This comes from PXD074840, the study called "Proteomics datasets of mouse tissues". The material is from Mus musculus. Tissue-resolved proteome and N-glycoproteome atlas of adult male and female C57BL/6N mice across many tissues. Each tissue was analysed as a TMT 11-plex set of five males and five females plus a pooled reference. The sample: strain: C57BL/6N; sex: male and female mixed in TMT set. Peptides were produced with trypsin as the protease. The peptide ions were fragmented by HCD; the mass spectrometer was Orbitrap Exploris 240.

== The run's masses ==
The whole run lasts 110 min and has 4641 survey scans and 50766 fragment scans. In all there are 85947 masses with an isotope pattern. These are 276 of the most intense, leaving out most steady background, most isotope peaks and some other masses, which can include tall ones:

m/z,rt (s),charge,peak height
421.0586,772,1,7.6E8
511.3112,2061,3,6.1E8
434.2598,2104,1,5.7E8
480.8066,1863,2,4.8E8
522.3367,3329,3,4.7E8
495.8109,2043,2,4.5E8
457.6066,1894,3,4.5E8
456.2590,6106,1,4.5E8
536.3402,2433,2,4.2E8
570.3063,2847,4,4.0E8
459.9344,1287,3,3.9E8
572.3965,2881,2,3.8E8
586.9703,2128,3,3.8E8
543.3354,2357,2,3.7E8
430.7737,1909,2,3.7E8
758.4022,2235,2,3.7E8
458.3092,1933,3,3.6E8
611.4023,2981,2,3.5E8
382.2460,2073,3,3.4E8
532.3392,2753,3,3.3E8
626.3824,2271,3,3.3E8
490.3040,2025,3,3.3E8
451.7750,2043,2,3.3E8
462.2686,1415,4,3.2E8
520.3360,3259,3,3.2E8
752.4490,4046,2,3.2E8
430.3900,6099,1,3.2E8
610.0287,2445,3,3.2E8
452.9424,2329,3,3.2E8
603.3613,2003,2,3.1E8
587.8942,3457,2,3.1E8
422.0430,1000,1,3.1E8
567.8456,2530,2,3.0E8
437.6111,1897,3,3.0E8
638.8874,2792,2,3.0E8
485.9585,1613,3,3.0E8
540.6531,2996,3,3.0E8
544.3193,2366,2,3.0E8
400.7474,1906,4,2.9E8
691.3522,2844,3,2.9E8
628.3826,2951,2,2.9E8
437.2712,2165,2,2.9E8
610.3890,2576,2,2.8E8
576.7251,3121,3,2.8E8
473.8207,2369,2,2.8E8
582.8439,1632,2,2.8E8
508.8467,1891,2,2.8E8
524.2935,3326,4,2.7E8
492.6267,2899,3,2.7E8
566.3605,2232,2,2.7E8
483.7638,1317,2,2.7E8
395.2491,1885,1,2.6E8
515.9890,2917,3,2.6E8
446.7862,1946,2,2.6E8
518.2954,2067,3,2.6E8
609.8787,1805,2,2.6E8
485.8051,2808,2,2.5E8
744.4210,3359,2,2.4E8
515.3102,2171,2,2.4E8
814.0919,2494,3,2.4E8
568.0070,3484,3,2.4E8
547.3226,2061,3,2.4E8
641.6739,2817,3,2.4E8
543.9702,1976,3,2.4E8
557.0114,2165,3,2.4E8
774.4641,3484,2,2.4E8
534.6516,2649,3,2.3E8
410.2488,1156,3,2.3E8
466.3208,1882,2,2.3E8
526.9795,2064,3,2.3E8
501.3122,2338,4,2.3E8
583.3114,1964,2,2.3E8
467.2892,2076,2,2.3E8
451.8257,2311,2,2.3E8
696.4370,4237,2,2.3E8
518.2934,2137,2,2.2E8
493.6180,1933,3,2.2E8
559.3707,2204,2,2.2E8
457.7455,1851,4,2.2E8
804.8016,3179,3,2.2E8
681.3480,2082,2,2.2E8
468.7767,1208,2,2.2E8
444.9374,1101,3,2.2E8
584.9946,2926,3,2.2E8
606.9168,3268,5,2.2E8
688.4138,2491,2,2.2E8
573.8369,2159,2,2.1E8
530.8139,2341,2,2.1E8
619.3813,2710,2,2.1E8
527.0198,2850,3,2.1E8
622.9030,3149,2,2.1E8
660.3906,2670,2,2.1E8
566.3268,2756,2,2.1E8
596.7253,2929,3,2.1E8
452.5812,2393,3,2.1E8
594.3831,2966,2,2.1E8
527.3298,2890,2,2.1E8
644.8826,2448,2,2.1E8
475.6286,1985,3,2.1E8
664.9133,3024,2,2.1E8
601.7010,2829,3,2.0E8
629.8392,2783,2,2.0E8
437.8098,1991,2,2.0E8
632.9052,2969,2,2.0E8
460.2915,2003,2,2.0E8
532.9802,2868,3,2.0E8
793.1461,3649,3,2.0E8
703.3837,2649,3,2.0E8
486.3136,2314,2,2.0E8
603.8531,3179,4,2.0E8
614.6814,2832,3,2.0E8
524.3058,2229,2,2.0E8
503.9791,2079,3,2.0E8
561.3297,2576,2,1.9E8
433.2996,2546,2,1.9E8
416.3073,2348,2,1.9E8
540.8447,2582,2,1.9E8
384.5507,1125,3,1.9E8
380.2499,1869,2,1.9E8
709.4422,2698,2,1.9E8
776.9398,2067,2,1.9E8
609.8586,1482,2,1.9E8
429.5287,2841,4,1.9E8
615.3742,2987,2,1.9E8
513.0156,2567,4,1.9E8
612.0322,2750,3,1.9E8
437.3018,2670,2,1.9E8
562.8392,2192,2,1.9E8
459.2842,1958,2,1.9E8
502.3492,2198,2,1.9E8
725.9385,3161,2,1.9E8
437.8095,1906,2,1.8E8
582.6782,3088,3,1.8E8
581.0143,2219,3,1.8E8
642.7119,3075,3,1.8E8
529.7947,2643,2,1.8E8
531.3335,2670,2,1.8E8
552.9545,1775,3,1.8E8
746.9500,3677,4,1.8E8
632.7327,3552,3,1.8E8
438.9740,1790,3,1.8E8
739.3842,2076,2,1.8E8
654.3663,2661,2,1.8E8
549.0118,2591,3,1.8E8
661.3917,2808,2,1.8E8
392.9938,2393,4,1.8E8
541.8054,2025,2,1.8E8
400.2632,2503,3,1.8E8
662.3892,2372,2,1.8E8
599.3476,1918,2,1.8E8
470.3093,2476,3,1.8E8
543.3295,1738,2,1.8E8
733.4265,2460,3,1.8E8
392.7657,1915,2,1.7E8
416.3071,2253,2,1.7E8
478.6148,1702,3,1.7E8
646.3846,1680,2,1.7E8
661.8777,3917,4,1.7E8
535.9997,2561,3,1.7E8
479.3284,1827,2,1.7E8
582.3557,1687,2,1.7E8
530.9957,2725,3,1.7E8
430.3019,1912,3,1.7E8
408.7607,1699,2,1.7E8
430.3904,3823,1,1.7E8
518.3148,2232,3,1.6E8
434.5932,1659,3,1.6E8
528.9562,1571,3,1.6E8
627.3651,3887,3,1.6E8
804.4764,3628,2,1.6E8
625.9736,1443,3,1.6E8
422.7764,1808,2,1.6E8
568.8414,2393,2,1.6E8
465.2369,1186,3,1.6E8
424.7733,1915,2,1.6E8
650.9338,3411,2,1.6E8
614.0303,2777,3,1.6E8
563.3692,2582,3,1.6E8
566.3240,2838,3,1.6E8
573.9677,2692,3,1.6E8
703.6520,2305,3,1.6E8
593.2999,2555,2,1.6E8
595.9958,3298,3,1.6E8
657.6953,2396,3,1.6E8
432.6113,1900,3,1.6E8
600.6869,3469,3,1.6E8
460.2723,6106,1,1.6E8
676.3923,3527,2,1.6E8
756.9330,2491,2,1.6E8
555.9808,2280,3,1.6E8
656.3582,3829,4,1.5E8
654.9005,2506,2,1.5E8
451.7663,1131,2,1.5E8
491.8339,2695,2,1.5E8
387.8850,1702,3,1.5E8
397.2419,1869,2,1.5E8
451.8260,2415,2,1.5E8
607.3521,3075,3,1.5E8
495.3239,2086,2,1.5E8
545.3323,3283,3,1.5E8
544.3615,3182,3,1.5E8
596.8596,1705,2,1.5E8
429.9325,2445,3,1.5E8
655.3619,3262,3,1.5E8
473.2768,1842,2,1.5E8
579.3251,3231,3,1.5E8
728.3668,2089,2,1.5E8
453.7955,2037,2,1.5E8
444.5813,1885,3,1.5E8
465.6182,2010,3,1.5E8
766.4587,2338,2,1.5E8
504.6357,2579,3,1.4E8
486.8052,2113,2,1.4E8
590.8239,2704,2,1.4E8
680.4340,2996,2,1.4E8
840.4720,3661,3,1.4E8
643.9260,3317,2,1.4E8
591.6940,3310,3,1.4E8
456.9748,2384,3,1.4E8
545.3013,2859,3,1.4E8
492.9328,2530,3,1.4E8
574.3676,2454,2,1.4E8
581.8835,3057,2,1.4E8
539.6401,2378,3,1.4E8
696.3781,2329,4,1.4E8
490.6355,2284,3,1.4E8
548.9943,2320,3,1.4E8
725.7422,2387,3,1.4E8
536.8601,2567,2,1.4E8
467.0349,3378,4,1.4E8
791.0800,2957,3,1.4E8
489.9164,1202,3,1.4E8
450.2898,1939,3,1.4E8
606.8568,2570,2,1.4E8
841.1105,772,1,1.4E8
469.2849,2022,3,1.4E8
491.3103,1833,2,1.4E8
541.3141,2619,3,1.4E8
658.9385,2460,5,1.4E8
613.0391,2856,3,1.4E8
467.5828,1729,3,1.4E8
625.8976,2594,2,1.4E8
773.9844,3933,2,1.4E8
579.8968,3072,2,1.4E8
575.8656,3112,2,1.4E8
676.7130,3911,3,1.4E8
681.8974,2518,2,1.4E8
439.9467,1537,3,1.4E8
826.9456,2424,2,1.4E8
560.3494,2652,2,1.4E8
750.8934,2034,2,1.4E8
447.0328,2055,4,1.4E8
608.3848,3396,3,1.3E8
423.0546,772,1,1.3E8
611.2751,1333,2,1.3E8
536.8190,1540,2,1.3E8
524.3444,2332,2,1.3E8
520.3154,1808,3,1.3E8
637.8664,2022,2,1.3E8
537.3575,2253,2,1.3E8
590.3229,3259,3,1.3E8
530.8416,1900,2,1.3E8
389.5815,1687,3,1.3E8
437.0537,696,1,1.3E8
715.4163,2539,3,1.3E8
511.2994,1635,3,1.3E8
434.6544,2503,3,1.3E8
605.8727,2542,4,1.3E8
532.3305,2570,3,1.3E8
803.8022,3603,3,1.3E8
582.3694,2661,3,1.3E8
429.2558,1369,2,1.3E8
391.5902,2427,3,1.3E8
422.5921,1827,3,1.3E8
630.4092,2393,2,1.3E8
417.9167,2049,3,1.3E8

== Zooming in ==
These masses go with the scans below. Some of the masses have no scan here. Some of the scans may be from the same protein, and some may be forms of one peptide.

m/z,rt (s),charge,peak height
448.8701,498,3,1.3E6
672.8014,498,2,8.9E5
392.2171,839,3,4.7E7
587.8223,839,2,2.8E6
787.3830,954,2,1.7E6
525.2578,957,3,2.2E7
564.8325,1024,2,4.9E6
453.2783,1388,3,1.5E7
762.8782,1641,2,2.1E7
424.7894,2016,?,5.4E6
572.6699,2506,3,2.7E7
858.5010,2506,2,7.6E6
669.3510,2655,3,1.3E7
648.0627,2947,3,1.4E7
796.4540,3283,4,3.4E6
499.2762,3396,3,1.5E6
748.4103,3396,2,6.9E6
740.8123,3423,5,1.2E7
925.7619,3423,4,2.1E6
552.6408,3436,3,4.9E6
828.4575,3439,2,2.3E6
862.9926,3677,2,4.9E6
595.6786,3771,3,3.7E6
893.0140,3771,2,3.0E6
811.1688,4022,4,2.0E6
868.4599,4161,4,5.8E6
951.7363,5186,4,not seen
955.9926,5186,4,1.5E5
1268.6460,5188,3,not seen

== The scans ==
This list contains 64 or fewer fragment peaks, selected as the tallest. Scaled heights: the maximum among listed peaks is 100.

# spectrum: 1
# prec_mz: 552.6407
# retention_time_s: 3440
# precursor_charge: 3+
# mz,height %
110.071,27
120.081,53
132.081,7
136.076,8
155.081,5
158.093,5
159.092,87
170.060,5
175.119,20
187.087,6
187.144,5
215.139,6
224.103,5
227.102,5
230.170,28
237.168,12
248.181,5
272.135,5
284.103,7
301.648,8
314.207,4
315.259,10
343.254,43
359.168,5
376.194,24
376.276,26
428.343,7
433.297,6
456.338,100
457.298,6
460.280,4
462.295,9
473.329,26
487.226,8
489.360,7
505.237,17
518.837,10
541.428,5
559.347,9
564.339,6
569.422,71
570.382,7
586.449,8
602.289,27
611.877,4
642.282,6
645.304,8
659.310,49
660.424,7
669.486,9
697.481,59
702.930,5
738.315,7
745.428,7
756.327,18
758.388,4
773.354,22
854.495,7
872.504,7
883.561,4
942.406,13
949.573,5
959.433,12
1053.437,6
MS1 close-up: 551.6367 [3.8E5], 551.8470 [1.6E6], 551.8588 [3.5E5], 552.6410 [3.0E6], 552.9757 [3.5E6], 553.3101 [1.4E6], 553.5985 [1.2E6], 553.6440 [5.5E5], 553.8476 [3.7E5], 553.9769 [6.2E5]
Possible identities: {"(tmt)-LIIQWNGPESNR": "99%"}
Protein: Villin-1 (Vil1, Q62468)
Peak labels:
ion	m/z
int. GP	155.081
y1-NH3	158.093
W immonium	159.092
y1	175.119
int. PE	227.102
whole tag	230.170
y2-NH3	272.135
y5++	301.648
a1	315.259
b1	343.254
y3-NH3	359.168
y3	376.194
a2	428.343
b2	456.338
y4-H2O	487.226
y4	505.237
a3	541.428
b3	569.422
y5	602.289
y6-NH3	642.282
y6	659.310
a4	669.486
b4	697.481
y7-NH3	756.327
y7	773.354
b5	883.561
y8-NH3	942.406
y8	959.433

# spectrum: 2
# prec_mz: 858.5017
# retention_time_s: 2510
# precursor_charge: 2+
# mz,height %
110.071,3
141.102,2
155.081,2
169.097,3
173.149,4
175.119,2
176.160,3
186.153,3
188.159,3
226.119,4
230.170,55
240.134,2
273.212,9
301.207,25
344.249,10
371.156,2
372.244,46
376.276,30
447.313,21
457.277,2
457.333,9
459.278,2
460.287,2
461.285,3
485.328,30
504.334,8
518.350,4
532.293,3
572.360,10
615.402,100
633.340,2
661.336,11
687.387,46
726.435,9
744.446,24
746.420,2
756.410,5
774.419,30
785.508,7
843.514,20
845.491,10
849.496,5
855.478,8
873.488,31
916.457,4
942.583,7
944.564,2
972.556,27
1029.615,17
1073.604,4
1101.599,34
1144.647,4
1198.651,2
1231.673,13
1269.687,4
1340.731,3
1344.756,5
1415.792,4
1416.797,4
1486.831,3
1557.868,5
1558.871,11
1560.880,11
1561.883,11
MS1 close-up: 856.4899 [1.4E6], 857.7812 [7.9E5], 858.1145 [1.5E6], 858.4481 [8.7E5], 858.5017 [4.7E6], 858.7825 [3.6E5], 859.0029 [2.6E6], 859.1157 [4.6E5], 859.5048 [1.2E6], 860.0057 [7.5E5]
Possible identities: {"(tmt)-AAISDSVVEPAAK(tmt)": "99%"}
Protein: Villin-1 (Vil1, Q62468)
Peak labels:
ion	m/z
int. PA-CO	141.102
int. PA	169.097
whole tag	230.170
int. PAA	240.134
a1	273.212
b1	301.207
a2	344.249
b2	372.244
y1	376.276
y2	447.313
a3	457.333
b3	485.328
y3	518.350
b4	572.360
y4	615.402
b5	687.387
y5-H2O	726.435
y5	744.446
a6	746.420
b6-H2O	756.410
b6	774.419
y6	843.514
a7	845.491
parent-H2O++	849.496
b7-H2O	855.478
b7	873.488
y7	942.583
a8	944.564
b8	972.556
y8	1029.615
a9	1073.604
b9	1101.599
y9	1144.647
b10	1198.651
y10	1231.673
b11	1269.687
b12	1340.731
y11	1344.756
y12	1415.792
y12 isotope	1416.797

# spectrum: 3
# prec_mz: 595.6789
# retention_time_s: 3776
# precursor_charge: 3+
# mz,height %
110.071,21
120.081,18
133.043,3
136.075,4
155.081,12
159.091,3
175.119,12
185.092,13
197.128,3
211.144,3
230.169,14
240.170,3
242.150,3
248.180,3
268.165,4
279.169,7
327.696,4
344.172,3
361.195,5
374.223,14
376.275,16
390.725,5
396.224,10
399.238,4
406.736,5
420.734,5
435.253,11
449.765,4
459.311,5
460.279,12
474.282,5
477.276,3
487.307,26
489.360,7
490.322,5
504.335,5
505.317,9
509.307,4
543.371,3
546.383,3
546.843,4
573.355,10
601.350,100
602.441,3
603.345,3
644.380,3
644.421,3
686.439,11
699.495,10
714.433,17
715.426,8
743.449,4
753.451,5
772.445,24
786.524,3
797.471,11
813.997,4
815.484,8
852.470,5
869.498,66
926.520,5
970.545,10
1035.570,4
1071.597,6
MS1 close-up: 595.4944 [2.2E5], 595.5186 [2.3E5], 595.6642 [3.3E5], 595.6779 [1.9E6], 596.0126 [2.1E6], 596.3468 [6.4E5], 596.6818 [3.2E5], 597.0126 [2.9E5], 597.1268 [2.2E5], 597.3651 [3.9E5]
Possible identities: {"(tmt)-GSLNITTPGIQIWR": "99%"}
Protein: Villin-1 (Vil1, Q62468)
Peak labels:
ion	m/z
int. PG	155.081
W immonium	159.091
y1	175.119
whole tag	230.169
int. IQ	242.150
int. PGI	268.165
y2-NH3	344.172
y2	361.195
b2	374.223
int. PGIQ	396.224
y7++	435.253
a3	459.311
y3	474.282
b3	487.307
int. PGIQI	509.307
a4	573.355
b4	601.350
a5	686.439
b5	714.433
y5	715.426
y6	772.445
b6-H2O	797.471
b6	815.484
y7-NH3	852.470
y7	869.498
y8	970.545
y9	1071.597

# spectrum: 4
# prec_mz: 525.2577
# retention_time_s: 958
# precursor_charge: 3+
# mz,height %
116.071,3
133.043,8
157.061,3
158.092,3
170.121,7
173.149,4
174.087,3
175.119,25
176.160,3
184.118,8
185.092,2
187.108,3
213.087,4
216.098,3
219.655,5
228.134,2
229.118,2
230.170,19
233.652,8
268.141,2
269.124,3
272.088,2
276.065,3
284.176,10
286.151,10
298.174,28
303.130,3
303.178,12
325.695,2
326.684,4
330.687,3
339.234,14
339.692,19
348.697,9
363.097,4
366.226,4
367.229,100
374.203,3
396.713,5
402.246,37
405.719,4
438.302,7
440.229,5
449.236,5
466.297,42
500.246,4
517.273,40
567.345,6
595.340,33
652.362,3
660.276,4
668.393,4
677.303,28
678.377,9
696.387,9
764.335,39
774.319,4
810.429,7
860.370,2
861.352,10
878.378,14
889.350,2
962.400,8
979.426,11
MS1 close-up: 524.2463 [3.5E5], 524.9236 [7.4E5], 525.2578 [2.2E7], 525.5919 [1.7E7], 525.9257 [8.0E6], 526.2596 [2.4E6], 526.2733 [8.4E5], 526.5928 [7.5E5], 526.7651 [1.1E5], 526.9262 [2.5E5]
Possible identities: {"(tmt)-HVETNSC(cam)DVQR": "99%"}
Protein: Villin-1 (Vil1, Q62468)
Peak labels:
ion	m/z
C(cam) immonium	133.043
y1-NH3	158.092
y1	175.119
b1++	184.118
int. TN	216.098
int. VQ	228.134
int. VE	229.118
whole tag	230.170
b2++	233.652
int. C(cam)D	276.065
y2-NH3	286.151
b3++	298.174
int. TNS	303.130
y2	303.178
a1	339.234
b4-H2O++	339.692
b4++	348.697
int. SC(cam)D	363.097
b1	367.229
b5-H2O++	396.713
y3	402.246
b5++	405.719
a2	438.302
b6-H2O++	440.229
b6++	449.236
b2	466.297
y4-NH3	500.246
y4	517.273
a3	567.345
b3	595.340
y5-NH3	660.276
a4	668.393
y5	677.303
b4-H2O	678.377
b4	696.387
y6	764.335
b5	810.429
y7-H2O	860.370
y7-NH3	861.352
y7	878.378
y8-NH3	962.400
y8	979.426

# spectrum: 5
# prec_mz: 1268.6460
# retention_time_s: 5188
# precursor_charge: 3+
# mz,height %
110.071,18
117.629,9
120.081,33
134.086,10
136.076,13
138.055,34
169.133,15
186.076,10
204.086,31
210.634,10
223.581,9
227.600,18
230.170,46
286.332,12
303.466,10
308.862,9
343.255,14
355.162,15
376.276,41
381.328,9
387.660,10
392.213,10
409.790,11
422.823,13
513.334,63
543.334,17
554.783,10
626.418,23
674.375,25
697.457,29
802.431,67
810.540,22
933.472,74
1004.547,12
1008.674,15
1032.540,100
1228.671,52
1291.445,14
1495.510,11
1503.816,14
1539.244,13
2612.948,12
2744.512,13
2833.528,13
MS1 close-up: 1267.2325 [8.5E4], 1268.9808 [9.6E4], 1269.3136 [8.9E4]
Possible identities: {"(tmt)-IEAMQMVPVPSSTFGSFFDGDC(cam)YVVLAIHK(tmt)": "90%"}
Protein: Villin-1 (Vil1, Q62468)
Peak labels:
ion	m/z
H immonium	110.071
F immonium	120.081
Y immonium	136.076
whole tag	230.170
b1	343.255
y1	376.276
y2	513.334
b3	543.334
y3	626.418
b4	674.375
y4	697.457
b5	802.431
y5	810.540
b6	933.472
a7	1004.547
y7	1008.674
b7	1032.540
b9	1228.671
y11	1503.816

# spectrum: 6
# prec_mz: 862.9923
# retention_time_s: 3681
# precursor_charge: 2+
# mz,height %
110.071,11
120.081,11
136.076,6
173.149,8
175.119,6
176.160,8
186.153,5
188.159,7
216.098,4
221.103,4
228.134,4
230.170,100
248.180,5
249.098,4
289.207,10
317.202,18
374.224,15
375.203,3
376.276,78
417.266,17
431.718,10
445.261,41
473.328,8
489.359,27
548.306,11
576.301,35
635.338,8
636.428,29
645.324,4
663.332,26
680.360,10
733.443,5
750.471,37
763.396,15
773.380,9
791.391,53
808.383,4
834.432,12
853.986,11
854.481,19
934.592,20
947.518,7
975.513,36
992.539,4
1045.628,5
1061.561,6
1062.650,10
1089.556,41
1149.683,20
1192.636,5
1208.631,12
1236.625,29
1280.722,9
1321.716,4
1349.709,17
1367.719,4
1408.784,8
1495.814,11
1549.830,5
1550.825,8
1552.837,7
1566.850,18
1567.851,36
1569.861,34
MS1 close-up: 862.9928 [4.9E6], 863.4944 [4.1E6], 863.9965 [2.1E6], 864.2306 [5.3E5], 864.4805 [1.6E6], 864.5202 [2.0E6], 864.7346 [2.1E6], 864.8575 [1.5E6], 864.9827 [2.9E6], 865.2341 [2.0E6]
Possible identities: {"(tmt)-SGAMSQALNFIK(tmt)": "99%"}
Protein: Villin-1 (Vil1, Q62468)
Peak labels:
ion	m/z
F immonium	120.081
int. SQ	216.098
int. LN	228.134
whole tag	230.170
a1	289.207
b1	317.202
b2	374.224
int. LNF	375.203
y1	376.276
a3	417.266
b3	445.261
y2	489.359
a4	548.306
b4	576.301
a5	635.338
y3	636.428
b5-H2O	645.324
b5	663.332
y4-NH3	733.443
y4	750.471
a6	763.396
b6-H2O	773.380
b6	791.391
parent-H2O++	853.986
parent-NH3++	854.481
y6	934.592
a8	947.518
b8	975.513
y7-NH3	1045.628
a9	1061.561
y7	1062.650
b9	1089.556
y8	1149.683
a10	1208.631
b10	1236.625
y9	1280.722
a11	1321.716
b11	1349.709
y11	1408.784

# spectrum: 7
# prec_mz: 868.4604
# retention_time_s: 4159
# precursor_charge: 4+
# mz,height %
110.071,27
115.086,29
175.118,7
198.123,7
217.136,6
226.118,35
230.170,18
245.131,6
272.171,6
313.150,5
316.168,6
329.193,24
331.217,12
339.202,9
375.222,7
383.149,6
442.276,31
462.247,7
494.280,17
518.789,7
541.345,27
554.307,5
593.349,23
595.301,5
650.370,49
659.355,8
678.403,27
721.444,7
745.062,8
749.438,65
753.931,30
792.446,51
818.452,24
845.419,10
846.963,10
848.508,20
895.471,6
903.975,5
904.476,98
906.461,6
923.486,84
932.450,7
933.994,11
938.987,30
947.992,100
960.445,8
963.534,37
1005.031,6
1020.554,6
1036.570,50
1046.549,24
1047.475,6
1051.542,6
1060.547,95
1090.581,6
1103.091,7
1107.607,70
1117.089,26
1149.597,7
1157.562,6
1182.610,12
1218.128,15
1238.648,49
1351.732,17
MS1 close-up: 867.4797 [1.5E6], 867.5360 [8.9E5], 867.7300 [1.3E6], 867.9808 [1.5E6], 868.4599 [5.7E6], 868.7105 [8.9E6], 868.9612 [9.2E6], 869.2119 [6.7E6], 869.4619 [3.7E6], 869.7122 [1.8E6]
Possible identities: {"(tmt)-TYVGVVDGEK(tmt)EGDSPQLMAIMNHVLGPR": "99%"}
Protein: Villin-1 (Vil1, Q62468)
Peak labels:
ion	m/z
H immonium	110.071
y1	175.118
int. PQ-CO	198.123
int. LM-CO	217.136
int. PQ	226.118
whole tag	230.170
int. LM	245.131
y2	272.171
int. SPQ	313.150
int. LMA	316.168
y3	329.193
b1	331.217
int. PQL	339.202
int. MNH	383.149
y4	442.276
y8++	462.247
b2	494.280
y9++	518.789
y5	541.345
y10++	554.307
b3	593.349
b4	650.370
int. DGEK(tmt)	659.355
y6	678.403
a5	721.444
b5	749.438
b10++	753.931
y7	792.446
b11++	818.452
b12++	846.963
b6	848.508
b13-H2O++	895.471
b13++	904.476
y8-NH3	906.461
y8	923.486
b14-H2O++	938.987
b14++	947.992
b7	963.534
b8	1020.554
y9	1036.570
b16-H2O++	1051.542
b16++	1060.547
y10-NH3	1090.581
y10	1107.607
b17++	1117.089
b9	1149.597
b18++	1182.610
b19++	1218.128
y11	1238.648
y12	1351.732

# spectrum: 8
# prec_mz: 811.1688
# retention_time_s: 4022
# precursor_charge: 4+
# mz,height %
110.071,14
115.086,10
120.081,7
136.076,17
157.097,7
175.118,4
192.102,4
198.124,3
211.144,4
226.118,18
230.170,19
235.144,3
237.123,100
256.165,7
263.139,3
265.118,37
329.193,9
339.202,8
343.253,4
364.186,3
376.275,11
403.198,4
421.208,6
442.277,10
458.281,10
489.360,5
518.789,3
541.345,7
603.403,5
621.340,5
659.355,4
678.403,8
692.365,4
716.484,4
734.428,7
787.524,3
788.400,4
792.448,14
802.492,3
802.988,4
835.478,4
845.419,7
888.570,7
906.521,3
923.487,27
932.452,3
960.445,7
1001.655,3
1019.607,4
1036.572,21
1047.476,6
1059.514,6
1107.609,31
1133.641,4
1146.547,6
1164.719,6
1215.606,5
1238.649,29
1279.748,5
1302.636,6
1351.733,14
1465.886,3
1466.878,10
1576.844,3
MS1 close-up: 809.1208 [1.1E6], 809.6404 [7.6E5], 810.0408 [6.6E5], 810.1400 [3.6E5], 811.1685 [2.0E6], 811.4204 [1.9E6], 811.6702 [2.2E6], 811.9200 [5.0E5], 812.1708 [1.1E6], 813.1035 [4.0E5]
Against scan 7, the neutral mass is about 229.17 Da lighter. Shared peaks include scan 7's y6, y7, y8, y9, y9++, y10, y11 and y12. Shifted by that mass: scan 7's b2 to 265.118, b3 to 364.186, b4 to 421.208.
Possible identities: {"TYVGVVDGEK(tmt)EGDSPQLMAIMNHVLGPR": "99%"}
Protein: Villin-1 (Vil1, Q62468)
Peak labels:
ion	m/z
H immonium	110.071
Y immonium	136.076
int. VG	157.097
y1	175.118
int. PQ-CO	198.124
int. PQ	226.118
whole tag	230.170
int. YV-CO	235.144
a2	237.123
int. VGV	256.165
int. YV	263.139
b2	265.118
y3	329.193
int. PQL	339.202
b3	364.186
b4-H2O	403.198
b4	421.208
y4	442.277
y9++	518.789
y5	541.345
int. DGEK(tmt)	659.355
y6	678.403
y7	792.448
y8	923.487
y9	1036.572
b18-NH3++	1059.514
y10	1107.609
y11	1238.649
y12	1351.733
y14	1576.844

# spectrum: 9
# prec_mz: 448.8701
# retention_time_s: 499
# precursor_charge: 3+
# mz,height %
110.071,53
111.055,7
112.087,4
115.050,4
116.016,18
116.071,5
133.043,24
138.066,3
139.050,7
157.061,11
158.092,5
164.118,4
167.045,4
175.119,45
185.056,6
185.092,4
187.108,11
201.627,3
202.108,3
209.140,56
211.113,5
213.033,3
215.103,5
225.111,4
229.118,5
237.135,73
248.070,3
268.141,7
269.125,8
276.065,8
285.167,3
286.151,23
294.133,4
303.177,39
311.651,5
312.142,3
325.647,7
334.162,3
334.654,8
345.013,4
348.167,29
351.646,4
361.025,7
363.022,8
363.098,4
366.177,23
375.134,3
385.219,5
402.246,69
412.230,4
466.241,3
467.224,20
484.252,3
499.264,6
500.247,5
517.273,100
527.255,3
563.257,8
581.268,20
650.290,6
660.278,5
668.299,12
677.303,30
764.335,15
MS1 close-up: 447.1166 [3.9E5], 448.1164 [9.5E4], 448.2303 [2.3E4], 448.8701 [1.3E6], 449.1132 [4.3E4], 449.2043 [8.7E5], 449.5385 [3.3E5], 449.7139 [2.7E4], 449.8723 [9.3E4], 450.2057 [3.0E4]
Compared with scan 4, this peptide measures about 229.16 Da lighter. Shared peaks include scan 4's y1, y2, y3, y4, y5 and y6. Shifted by that mass, divided by the ion's charge: scan 4's b2 to 237.135, b3 to 366.177, b4 to 467.224, b5 to 581.268, b6++ to 334.654.
Possible identities: {"HVETNSC(cam)DVQR": "99%"}
Protein: Villin-1 (Vil1, Q62468)
Peak labels:
ion	m/z
H immonium	110.071
R-NH3 immonium	112.087
C(cam) immonium	133.043
y1-NH3	158.092
y1	175.119
int. DV-CO	187.108
y3++	201.627
a2	209.140
int. DV	215.103
b4-H2O++	225.111
int. VE	229.118
b2	237.135
int. SC(cam)	248.070
int. C(cam)D	276.065
y2-H2O	285.167
y2-NH3	286.151
y2	303.177
b6-H2O++	325.647
b6++	334.654
b3-H2O	348.167
int. SC(cam)D	363.098
b3	366.177
int. C(cam)DV	375.134
y3-NH3	385.219
y3	402.246
b4	467.224
y4-H2O	499.264
y4-NH3	500.247
y4	517.273
b5-H2O	563.257
b5	581.268
b6-H2O	650.290
y5-NH3	660.278
b6	668.299
y5	677.303
y6	764.335

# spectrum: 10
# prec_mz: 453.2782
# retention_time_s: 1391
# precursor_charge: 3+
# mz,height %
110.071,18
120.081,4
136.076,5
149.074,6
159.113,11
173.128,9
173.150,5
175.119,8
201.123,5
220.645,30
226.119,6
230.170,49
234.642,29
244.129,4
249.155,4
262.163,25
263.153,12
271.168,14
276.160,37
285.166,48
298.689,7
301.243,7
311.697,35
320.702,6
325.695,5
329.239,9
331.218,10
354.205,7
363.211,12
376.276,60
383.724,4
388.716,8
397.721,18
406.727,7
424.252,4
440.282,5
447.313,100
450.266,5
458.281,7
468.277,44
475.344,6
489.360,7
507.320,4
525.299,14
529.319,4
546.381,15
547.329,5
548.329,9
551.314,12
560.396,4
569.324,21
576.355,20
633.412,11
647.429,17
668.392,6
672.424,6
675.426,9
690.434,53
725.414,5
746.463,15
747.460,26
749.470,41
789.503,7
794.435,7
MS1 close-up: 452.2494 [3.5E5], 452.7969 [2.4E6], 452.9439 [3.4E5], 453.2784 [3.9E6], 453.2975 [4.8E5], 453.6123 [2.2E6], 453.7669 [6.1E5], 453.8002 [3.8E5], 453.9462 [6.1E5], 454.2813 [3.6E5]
Possible identities: {"(tmt)-THTVGSVAK(tmt)": "99%"}
Protein: Villin-1 (Vil1, Q62468)
Peak labels:
ion	m/z
H immonium	110.071
int. TV-CO	173.128
int. TV	201.123
int. VGS-H2O	226.119
whole tag	230.170
b2++	234.642
int. VGS	244.129
b3-H2O++	276.160
b3++	285.166
b4-H2O++	325.695
b1	331.218
b5-H2O++	354.205
b5++	363.211
y1	376.276
b6-H2O++	397.721
b6++	406.727
a2	440.282
y2	447.313
b2-H2O	450.266
b2	468.277
y3	546.381
b3-H2O	551.314
b3	569.324
y4	633.412
b4	668.392
y5-H2O	672.424
y5	690.434
b5	725.414
y6	789.503
b6-H2O	794.435

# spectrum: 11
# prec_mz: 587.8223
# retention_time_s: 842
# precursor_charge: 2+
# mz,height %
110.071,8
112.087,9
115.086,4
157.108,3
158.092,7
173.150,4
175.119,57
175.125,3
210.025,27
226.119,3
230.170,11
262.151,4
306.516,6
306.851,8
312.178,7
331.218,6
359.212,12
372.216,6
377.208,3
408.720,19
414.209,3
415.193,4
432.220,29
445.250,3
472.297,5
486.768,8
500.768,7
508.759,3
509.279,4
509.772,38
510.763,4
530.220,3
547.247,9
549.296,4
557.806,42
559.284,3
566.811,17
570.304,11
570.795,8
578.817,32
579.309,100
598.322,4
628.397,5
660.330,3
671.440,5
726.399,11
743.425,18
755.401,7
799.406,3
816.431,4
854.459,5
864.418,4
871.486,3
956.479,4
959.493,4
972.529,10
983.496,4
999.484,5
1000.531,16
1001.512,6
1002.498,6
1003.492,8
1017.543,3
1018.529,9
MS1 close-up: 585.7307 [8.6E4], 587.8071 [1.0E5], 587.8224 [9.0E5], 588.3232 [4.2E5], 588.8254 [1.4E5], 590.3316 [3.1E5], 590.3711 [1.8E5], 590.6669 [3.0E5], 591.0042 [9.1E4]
Possible identities: {"(tmt)-EIRDQER": "99%"}
Protein: Villin-1 (Vil1, Q62468)
Peak labels:
ion	m/z
R-NH3 immonium	112.087
y1-H2O	157.108
y1-NH3	158.092
y1	175.119
whole tag	230.170
a1	331.218
b1	359.212
b4++	372.216
y6++	408.720
y3-H2O	414.209
y3-NH3	415.193
y3	432.220
b2	472.297
b6++	500.768
y4-NH3	530.220
y4	547.247
parent-H2O++	578.817
parent-NH3++	579.309
b3	628.397
b4-NH3	726.399
b4	743.425
y6-NH3	799.406
y6	816.431
b5-NH3	854.459
b5	871.486
a6	972.529
b6-NH3	983.496
b6	1000.531

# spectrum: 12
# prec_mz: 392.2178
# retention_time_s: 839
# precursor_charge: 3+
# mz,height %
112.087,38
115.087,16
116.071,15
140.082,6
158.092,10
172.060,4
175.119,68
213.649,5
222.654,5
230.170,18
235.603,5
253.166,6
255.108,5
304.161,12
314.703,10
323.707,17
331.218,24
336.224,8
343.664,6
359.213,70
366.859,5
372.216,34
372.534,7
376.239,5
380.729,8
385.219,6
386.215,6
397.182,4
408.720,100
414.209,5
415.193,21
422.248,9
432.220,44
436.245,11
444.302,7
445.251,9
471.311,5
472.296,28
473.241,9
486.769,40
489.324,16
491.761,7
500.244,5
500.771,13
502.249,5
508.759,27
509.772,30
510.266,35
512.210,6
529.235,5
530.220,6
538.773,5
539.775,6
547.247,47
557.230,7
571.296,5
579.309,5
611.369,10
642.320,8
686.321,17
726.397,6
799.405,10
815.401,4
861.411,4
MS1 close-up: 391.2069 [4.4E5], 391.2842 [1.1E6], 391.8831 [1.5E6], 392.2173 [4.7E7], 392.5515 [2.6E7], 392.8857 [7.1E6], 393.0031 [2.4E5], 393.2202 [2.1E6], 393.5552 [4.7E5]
Same neutral mass as scan 11, in a different charge state and at about the same time. The peaks in common include that scan's b1, b2, b4++, b6++, y1, y3, y4 and y6++.
Possible identities: {"(tmt)-EIRDQER": "99%"}
Protein: Villin-1 (Vil1, Q62468)
Peak labels:
ion	m/z
R-NH3 immonium	112.087
y1-NH3	158.092
y1	175.119
whole tag	230.170
y2	304.161
b3++	314.703
a1	331.218
y5-NH3++	343.664
b1	359.213
b4++	372.216
int. IRD	385.219
parent-H2O+++	386.215
y6++	408.720
y3-H2O	414.209
y3-NH3	415.193
y3	432.220
b5++	436.245
a2	444.302
b2	472.296
b6-H2O++	491.761
b6++	500.771
y4-H2O	529.235
y4-NH3	530.220
y4	547.247
b3-NH3	611.369
y5-NH3	686.321
b4-NH3	726.397
y6-NH3	799.405

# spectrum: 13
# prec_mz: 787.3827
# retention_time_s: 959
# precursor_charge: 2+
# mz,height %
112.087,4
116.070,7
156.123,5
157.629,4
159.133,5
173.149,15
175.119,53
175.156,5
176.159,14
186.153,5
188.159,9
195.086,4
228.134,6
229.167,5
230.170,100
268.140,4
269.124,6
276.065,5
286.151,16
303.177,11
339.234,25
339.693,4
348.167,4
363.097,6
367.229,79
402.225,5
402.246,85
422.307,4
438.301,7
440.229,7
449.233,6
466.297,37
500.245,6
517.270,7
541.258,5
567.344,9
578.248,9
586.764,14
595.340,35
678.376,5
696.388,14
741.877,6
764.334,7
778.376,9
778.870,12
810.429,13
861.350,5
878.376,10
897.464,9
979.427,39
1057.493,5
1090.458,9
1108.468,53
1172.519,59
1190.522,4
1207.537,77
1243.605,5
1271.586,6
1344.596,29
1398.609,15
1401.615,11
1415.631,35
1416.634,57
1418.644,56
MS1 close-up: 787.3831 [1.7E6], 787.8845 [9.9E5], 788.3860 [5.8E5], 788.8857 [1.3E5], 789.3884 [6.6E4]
The same neutral mass as scan 4, in a different charge state and at about the same time. Shared peaks include that scan's b6++, y1, y2, y3, y4, y6, y7 and y8.
Possible identities: {"(tmt)-HVETNSC(cam)DVQR": "99%"}
Protein: Villin-1 (Vil1, Q62468)
Peak labels:
ion	m/z
R-NH3 immonium	112.087
y1	175.119
int. VQ	228.134
whole tag	230.170
int. C(cam)D	276.065
y2-NH3	286.151
y2	303.177
a1	339.234
int. SC(cam)D	363.097
b1	367.229
y3	402.246
a2	438.301
b6-H2O++	440.229
b6++	449.233
b2	466.297
y4-NH3	500.245
y4	517.270
a3	567.344
b8-NH3++	578.248
b8++	586.764
b3	595.340
b4-H2O	678.376
b4	696.388
y6	764.334
parent-H2O++	778.376
parent-NH3++	778.870
b5	810.429
y7-NH3	861.350
y7	878.376
b6	897.464
y8	979.427
b7	1057.493
y9-H2O	1090.458
y9	1108.468
b8	1172.519
y10	1207.537
b9	1271.586

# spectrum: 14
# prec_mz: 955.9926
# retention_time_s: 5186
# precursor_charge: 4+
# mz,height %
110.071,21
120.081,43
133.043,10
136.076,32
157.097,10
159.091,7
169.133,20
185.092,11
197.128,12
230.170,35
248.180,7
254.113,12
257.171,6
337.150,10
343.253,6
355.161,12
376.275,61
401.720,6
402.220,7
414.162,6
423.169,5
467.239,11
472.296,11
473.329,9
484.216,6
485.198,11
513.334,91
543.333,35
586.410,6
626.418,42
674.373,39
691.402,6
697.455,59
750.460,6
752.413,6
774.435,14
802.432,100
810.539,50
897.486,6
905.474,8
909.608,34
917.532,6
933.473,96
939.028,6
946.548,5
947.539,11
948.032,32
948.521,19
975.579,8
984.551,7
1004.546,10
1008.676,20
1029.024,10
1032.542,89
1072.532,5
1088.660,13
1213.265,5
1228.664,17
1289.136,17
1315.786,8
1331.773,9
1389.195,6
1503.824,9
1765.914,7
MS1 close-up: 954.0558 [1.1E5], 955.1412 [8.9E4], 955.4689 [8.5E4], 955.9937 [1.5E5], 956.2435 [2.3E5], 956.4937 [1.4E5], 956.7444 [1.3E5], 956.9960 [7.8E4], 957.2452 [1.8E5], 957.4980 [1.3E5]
Possible identities: {"(tmt)-IEAMQMVPVP(ox)SSTFGSFFDGDC(cam)YVVLAIHK(tmt) with an M+1 precursor": "85%", "none of these": "15%"}
Protein: Villin-1 (Vil1, Q62468)
Peak labels:
ion	m/z
H immonium	110.071
F immonium	120.081
C(cam) immonium	133.043
Y immonium	136.076
int. VP-CO	169.133
int. VP	197.128
whole tag	230.170
y2++	257.171
b1	343.253
y1	376.275
int. C(cam)YV	423.169
b2	472.296
y2	513.334
b3	543.333
y3	626.418
b4	674.373
y4	697.455
y11++	752.413
a5	774.435
b5	802.432
y5	810.539
a6	905.474
y6	909.608
b6	933.473
a7	1004.546
y7	1008.676
y16++	1029.024
b7	1032.542
b9	1228.664
y9	1331.773
y11	1503.824
y13	1765.914

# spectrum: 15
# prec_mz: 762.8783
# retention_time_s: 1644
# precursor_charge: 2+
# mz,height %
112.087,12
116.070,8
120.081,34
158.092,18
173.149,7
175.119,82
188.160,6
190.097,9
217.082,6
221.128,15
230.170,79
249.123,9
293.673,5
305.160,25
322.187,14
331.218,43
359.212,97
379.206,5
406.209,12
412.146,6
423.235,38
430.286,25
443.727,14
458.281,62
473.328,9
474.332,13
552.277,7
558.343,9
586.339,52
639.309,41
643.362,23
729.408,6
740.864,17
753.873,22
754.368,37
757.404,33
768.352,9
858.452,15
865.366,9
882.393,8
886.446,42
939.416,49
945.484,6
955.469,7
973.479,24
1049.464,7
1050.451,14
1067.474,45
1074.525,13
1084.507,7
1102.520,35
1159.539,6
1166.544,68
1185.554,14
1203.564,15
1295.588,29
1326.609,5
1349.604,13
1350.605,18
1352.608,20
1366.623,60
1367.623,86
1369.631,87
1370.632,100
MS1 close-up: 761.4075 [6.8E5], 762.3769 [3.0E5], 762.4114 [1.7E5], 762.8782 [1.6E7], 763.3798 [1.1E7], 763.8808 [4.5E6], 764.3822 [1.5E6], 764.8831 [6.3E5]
Possible identities: {"(tmt)-EVQGNESETFR": "99%"}
Protein: Villin-1 (Vil1, Q62468)
Peak labels:
ion	m/z
R-NH3 immonium	112.087
F immonium	120.081
y1-NH3	158.092
y1	175.119
int. ES	217.082
int. TF-CO	221.128
whole tag	230.170
int. TF	249.123
y2-NH3	305.160
y2	322.187
a1	331.218
b1	359.212
y3-NH3	406.209
y3	423.235
a2	430.286
b2	458.281
y4	552.277
a3	558.343
b3	586.339
y5	639.309
b4	643.362
a5	729.408
parent-H2O++	753.873
parent-NH3++	754.368
b5	757.404
y6	768.352
a6	858.452
y7-NH3	865.366
y7	882.393
b6	886.446
y8	939.416
a7	945.484
b7-H2O	955.469
b7	973.479
y9-H2O	1049.464
y9-NH3	1050.451
y9	1067.474
a8	1074.525
b8-H2O	1084.507
b8	1102.520
y10	1166.544
b9-H2O	1185.554
b9	1203.564

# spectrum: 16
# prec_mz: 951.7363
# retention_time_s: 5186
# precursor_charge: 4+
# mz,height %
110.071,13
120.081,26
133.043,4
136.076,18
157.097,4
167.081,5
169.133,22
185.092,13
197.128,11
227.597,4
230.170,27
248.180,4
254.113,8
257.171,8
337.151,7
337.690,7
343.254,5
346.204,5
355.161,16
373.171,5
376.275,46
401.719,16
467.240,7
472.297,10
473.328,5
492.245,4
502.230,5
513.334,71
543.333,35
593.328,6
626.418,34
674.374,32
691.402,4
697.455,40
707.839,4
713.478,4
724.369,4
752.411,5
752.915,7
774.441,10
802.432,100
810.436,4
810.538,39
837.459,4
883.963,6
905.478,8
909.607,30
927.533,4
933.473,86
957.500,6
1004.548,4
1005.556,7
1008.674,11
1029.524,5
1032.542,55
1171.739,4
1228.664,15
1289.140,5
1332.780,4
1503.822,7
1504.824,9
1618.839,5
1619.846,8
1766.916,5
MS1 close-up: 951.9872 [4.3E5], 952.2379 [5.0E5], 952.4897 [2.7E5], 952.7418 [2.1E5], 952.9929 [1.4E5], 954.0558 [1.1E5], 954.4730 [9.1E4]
The same neutral mass as scan 5, in a different charge state and at about the same time. The peaks in common include that scan's b9, y1, y2, y3, y4, y5, y7 and y11.
Possible identities: {"(tmt)-IEAMQMVPVPSSTFGSFFDGDC(cam)YVVLAIHK(tmt)": "99%"}
Protein: Villin-1 (Vil1, Q62468)
Peak labels:
ion	m/z
H immonium	110.071
F immonium	120.081
C(cam) immonium	133.043
Y immonium	136.076
int. PS-CO	157.097
int. PS-H2O	167.081
int. VP-CO	169.133
int. PS	185.092
int. VP	197.128
whole tag	230.170
y2++	257.171
b1	343.254
int. PSST	373.171
y1	376.275
b2	472.297
y2	513.334
b3	543.333
y3	626.418
b4	674.374
y4	697.455
y11++	752.411
y11++ isotope	752.915
a5	774.441
b5	802.432
y5	810.538
a6	905.478
y6	909.607
b6	933.473
a7	1004.548
y7	1008.674
b7	1032.542
y8	1171.739
b9	1228.664
y11	1503.822
y11 isotope	1504.824
y12	1618.839
y12 isotope	1619.846

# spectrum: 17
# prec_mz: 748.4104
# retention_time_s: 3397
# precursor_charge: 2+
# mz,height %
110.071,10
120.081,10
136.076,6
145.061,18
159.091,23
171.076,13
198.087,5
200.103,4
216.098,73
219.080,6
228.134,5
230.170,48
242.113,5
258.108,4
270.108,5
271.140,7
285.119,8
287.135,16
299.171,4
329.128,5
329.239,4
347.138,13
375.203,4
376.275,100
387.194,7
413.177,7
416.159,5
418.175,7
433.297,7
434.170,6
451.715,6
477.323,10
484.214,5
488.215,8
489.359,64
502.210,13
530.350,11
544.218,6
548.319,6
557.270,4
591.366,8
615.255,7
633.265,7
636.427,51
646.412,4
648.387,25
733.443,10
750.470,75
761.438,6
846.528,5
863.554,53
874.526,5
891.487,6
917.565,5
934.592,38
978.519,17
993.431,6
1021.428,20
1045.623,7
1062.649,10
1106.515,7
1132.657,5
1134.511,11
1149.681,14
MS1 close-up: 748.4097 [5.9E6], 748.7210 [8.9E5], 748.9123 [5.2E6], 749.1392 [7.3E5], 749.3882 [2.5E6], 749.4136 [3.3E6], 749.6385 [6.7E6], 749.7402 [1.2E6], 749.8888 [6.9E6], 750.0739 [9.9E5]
Compared with scan 6, the neutral mass is about 229.16 Da lighter. Shared peaks include scan 6's y1, y2, y3, y4, y6, y7 and y8. Shifted by that mass: scan 6's b2 to 145.061, b3 to 216.098, b4 to 347.138, b5 to 434.170.
Possible identities: {"SGAMSQALNFIK(tmt)": "99%"}
Protein: Villin-1 (Vil1, Q62468)
Peak labels:
ion	m/z
F immonium	120.081
b2	145.061
b3-H2O	198.087
int. QA	200.103
b3	216.098
int. MS	219.080
int. LN	228.134
whole tag	230.170
int. SQA	287.135
int. ALN	299.171
b4-H2O	329.128
b4	347.138
int. LNF	375.203
y1	376.275
b5-H2O	416.159
int. AMSQ	418.175
b5	434.170
y2	489.359
b6-H2O	544.218
b7-H2O	615.255
b7	633.265
y3	636.427
y4-NH3	733.443
y4	750.470
y5-NH3	846.528
y5	863.554
y6-NH3	917.565
y6	934.592
y7-NH3	1045.623
y7	1062.649
y8-NH3	1132.657
y8	1149.681

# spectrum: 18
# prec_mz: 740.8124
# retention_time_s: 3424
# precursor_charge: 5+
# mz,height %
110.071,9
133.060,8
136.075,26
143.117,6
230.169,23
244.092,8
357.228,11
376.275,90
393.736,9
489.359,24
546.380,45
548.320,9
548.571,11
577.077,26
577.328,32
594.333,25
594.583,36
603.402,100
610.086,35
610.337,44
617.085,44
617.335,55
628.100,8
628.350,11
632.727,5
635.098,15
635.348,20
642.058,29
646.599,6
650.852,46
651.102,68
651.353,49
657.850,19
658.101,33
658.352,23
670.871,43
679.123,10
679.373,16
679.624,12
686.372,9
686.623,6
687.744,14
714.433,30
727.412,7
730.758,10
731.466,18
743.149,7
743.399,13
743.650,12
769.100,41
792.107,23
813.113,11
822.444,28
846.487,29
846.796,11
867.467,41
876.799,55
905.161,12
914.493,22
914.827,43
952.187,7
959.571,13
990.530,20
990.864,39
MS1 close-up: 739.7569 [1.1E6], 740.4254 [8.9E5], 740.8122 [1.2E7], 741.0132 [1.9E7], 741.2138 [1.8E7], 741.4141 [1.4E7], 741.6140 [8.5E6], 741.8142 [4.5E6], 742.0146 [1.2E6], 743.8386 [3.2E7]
Possible identities: {"(tmt)-EVATRPLTQDLLK(tmt)HEDC(cam)YILDQGGLK(tmt)": "99%"}
Protein: Villin-1 (Vil1, Q62468)
Peak labels:
ion	m/z
H immonium	110.071
Y immonium	136.075
whole tag	230.169
int. QD	244.092
y1	376.275
b5++	393.736
y2	489.359
y3	546.380
y4	603.402
b13+++	642.058
b10++	670.871
b14+++	687.744
y5-NH3	714.433
b11++	727.412
b15+++	730.758
y5	731.466
b16+++	769.100
b17+++	822.444
y6	846.487
b18+++	876.799
b19+++	914.493
b19+++ isotope	914.827
b20+++	952.187
y7	959.571
b21+++	990.530
b21+++ isotope	990.864

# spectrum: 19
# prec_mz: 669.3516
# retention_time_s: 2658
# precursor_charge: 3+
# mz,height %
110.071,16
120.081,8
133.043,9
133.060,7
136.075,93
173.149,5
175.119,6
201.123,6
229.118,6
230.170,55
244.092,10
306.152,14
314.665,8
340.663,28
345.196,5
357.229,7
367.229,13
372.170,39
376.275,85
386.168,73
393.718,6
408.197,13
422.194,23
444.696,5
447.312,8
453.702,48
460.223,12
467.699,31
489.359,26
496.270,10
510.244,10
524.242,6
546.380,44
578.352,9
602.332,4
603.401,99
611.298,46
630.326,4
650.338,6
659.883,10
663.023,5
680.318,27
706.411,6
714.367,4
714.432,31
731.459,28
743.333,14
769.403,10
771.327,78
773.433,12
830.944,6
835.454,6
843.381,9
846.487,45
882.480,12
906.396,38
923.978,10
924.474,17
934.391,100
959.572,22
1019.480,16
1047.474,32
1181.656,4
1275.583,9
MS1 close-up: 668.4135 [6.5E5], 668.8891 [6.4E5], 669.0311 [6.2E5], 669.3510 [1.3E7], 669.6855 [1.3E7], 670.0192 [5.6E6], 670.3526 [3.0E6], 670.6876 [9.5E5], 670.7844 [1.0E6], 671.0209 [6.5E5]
Relative to scan 18, this peptide measures about 1693.99 Da lighter. Shared peaks include that scan's y1, y2, y3, y4, y5, y6 and y7.
Possible identities: {"(tmt)-HEDC(cam)YILDQGGLK(tmt)": "99%"}
Protein: Villin-1 (Vil1, Q62468)
Peak labels:
ion	m/z
H immonium	110.071
C(cam) immonium	133.043
Y immonium	136.075
int. LD-CO	201.123
int. LD	229.118
whole tag	230.170
int. DQ	244.092
b3++	306.152
b1	367.229
y1	376.275
b4++	386.168
b5++	467.699
y2	489.359
b2	496.270
b6++	524.242
y3	546.380
y4	603.401
b3	611.298
y5-NH3	714.432
y5	731.459
a4	743.333
b4	771.327
y6	846.487
a5	906.396
b5	934.391
y7	959.572
a6	1019.480
b6	1047.474
b8	1275.583

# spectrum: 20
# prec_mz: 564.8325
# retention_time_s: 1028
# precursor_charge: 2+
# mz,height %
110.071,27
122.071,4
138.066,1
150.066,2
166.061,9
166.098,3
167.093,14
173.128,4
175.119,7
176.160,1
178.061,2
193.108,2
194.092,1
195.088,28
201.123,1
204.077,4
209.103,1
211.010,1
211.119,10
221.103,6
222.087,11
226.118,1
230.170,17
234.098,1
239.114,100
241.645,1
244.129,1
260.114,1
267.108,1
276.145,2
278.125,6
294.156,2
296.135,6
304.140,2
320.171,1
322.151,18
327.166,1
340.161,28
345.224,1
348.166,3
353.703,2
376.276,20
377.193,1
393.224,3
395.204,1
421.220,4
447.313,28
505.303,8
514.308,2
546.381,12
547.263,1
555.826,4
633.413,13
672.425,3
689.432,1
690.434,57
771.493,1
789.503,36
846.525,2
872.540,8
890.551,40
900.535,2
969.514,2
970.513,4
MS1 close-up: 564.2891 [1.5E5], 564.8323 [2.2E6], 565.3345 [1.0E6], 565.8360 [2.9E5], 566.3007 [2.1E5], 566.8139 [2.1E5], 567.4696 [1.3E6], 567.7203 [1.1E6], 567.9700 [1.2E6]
Relative to scan 10, this peptide measures about 229.16 Da lighter. Shared peaks include that scan's y1, y2, y3, y4, y5 and y6. Moved by the same mass: scan 10's b2 to 239.114, b3 to 340.161.
Possible identities: {"THTVGSVAK(tmt)": "99%"}
Protein: Villin-1 (Vil1, Q62468)
Peak labels:
ion	m/z
H immonium	110.071
int. TV-CO	173.128
int. TV	201.123
a2	211.119
b2-H2O	221.103
int. VGS-H2O	226.118
whole tag	230.170
b2	239.114
int. VGS	244.129
b3-H2O	322.151
b3	340.161
y1	376.276
int. HTVG	395.204
b4-H2O	421.220
y2	447.313
y8-H2O++	505.303
y8++	514.308
y3	546.381
parent-H2O++	555.826
y4	633.413
y5-H2O	672.425
y5	690.434
y6-H2O	771.493
y6	789.503
y7-H2O	872.540
y7	890.551

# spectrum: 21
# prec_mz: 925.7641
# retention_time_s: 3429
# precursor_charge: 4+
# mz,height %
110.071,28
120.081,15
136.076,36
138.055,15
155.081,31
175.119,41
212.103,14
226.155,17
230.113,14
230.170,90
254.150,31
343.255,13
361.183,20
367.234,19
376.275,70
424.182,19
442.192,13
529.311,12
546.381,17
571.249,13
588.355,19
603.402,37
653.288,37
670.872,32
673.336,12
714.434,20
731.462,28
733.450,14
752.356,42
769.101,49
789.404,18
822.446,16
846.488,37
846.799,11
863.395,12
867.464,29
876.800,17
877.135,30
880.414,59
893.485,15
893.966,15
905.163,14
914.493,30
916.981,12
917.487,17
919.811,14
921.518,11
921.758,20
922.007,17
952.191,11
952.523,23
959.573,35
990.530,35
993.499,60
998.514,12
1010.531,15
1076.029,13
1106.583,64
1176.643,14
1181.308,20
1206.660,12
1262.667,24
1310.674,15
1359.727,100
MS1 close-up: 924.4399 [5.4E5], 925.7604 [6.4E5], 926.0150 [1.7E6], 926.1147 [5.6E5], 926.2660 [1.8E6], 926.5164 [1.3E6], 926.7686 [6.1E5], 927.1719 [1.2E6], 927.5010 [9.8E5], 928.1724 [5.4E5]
Same neutral mass as scan 18, at another charge and at about the same time. Shared peaks include scan 18's b20+++, b21+++, y1, y3, y4, y5, y6 and y7.
Possible identities: {"(tmt)-EVATRPLTQDLLK(tmt)HEDC(cam)YILDQGGLK(tmt)": "90%"}
Protein: Villin-1 (Vil1, Q62468)
Peak labels:
ion	m/z
H immonium	110.071
Y immonium	136.076
whole tag	230.170
y1	376.275
y3	546.381
y4	603.402
b10++	670.872
y5-NH3	714.434
y5	731.462
b16+++	769.101
b17+++	822.446
y6	846.488
b18+++	876.800
b18+++ isotope	877.135
b19+++	914.493
b20+++	952.191
b20+++ isotope	952.523
y7	959.573
b21+++	990.530

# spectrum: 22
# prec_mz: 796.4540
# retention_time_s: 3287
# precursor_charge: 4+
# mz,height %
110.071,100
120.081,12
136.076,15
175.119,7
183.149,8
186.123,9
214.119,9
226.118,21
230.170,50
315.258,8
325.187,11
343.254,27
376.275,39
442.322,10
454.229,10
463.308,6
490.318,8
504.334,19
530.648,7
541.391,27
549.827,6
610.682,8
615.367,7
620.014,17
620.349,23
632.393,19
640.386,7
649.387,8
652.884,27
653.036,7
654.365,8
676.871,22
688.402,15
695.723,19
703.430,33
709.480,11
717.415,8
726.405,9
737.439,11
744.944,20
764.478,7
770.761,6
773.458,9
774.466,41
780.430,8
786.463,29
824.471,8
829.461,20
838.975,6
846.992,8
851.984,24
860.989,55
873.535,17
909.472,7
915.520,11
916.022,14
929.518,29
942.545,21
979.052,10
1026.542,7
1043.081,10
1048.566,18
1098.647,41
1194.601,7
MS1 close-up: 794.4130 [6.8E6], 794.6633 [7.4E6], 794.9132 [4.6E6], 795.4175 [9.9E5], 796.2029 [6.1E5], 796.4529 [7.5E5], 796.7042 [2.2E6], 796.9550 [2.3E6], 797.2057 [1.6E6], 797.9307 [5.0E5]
Possible identities: {"(tmt)-VEQVK(tmt)FDALTMHVQPQVAAQQK(tmt)": "99%"}
Protein: Villin-1 (Vil1, Q62468)
Peak labels:
ion	m/z
H immonium	110.071
F immonium	120.081
int. QP	226.118
whole tag	230.170
int. VQP	325.187
y1	376.275
y2	504.334
y8++	549.827
y3-NH3	615.367
b12+++	620.014
b12+++ isotope	620.349
y3	632.393
b7++	652.884
b13+++	653.036
b8++	688.402
b14+++	695.723
y4	703.430
b9++	744.944
b16+++	770.761
y5	774.466
b10-H2O++	786.463
b11-H2O++	851.984
b11++	860.989
y6	873.535
b12++	929.518
b13++	979.052
b14++	1043.081
y8	1098.647

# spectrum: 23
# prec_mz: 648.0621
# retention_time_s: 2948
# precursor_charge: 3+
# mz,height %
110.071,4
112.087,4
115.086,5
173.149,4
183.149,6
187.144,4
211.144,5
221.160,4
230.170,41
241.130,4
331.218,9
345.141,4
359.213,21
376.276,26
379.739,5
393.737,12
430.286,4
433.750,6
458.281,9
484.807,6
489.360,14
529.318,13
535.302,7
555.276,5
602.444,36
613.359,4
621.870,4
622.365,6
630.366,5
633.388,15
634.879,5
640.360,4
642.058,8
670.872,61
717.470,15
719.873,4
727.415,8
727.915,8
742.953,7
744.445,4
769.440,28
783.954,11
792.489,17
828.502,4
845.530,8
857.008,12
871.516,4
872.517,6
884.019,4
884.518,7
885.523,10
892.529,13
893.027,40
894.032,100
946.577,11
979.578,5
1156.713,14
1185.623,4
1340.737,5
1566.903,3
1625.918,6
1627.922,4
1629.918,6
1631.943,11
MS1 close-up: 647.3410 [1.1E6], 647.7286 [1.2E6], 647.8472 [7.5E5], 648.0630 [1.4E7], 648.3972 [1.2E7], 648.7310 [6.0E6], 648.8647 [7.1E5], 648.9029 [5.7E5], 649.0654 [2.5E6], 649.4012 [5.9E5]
Relative to scan 18, this peptide measures about 1757.86 Da lighter. Shared peaks include that scan's b5++, b10++, b11++, y1 and y2.
Possible identities: {"(tmt)-EVATRPLTQDLLK(tmt)": "99%"}
Protein: Villin-1 (Vil1, Q62468)
Peak labels:
ion	m/z
R-NH3 immonium	112.087
int. PL-CO	183.149
int. PL	211.144
whole tag	230.170
a1	331.218
int. TQD	345.141
b1	359.213
y1	376.276
b5++	393.737
a2	430.286
b6-NH3++	433.750
b2	458.281
y2	489.360
b3	529.318
int. PLTQD	555.276
y3	602.444
b9++	613.359
b4	630.366
parent-H2O+++	642.058
b10++	670.872
y4	717.470
b11++	727.415
b11++ isotope	727.915
y11++	742.953
b5-NH3	769.440
b12++	783.954
y12++	792.489
y5-NH3	828.502
y5	845.530
y6	946.577
b7-NH3	979.578
y8	1156.713
b10	1340.737
b12	1566.903

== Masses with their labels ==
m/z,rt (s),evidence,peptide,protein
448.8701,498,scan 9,HVETNSC(cam)DVQR,Vil1
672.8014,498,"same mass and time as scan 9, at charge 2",HVETNSC(cam)DVQR,Vil1
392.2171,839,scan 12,(tmt)-EIRDQER,Vil1
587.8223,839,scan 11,(tmt)-EIRDQER,Vil1
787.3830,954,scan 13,(tmt)-HVETNSC(cam)DVQR,Vil1
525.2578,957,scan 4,(tmt)-HVETNSC(cam)DVQR,Vil1
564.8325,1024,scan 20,THTVGSVAK(tmt),Vil1
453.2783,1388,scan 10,(tmt)-THTVGSVAK(tmt),Vil1
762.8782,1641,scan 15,(tmt)-EVQGNESETFR,Vil1
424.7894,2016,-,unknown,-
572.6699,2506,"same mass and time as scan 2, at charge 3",(tmt)-AAISDSVVEPAAK(tmt),Vil1
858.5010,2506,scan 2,(tmt)-AAISDSVVEPAAK(tmt),Vil1
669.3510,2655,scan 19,(tmt)-HEDC(cam)YILDQGGLK(tmt),Vil1
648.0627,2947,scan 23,(tmt)-EVATRPLTQDLLK(tmt),Vil1
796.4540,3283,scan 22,(tmt)-VEQVK(tmt)FDALTMHVQPQVAAQQK(tmt),Vil1
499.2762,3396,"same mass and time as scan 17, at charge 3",SGAMSQALNFIK(tmt),Vil1
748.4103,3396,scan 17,SGAMSQALNFIK(tmt),Vil1
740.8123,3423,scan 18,(tmt)-EVATRPLTQDLLK(tmt)HEDC(cam)YILDQGGLK(tmt),Vil1
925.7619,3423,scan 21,(tmt)-EVATRPLTQDLLK(tmt)HEDC(cam)YILDQGGLK(tmt),Vil1
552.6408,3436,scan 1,(tmt)-LIIQWNGPESNR,Vil1
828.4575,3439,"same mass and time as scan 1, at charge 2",(tmt)-LIIQWNGPESNR,Vil1
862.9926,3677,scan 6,(tmt)-SGAMSQALNFIK(tmt),Vil1
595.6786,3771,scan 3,(tmt)-GSLNITTPGIQIWR,Vil1
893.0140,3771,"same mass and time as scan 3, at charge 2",(tmt)-GSLNITTPGIQIWR,Vil1
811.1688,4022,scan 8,TYVGVVDGEK(tmt)EGDSPQLMAIMNHVLGPR,Vil1
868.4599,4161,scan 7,(tmt)-TYVGVVDGEK(tmt)EGDSPQLMAIMNHVLGPR,Vil1
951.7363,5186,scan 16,(tmt)-IEAMQMVPVPSSTFGSFFDGDC(cam)YVVLAIHK(tmt),Vil1
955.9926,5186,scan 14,(tmt)-IEAMQMVPVP(ox)SSTFGSFFDGDC(cam)YVVLAIHK(tmt) with an M+1 precursor,Vil1
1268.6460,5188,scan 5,(tmt)-IEAMQMVPVPSSTFGSFFDGDC(cam)YVVLAIHK(tmt),Vil1

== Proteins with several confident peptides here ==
- Scans 1, 2, 3, 4, 5, 6, 7, 8, 9, 10, 11, 12, 13, 14, 15, 16, 17, 18, 19, 20, 21, 22 and 23: 14 peptides of Villin-1 (Vil1, Q62468). These scans cover residues 10-53, 98-108, 128-138, 173-184, 196-202, 206-233, 238-250, 269-294, 309-320 and 361-391 of its 827 residues.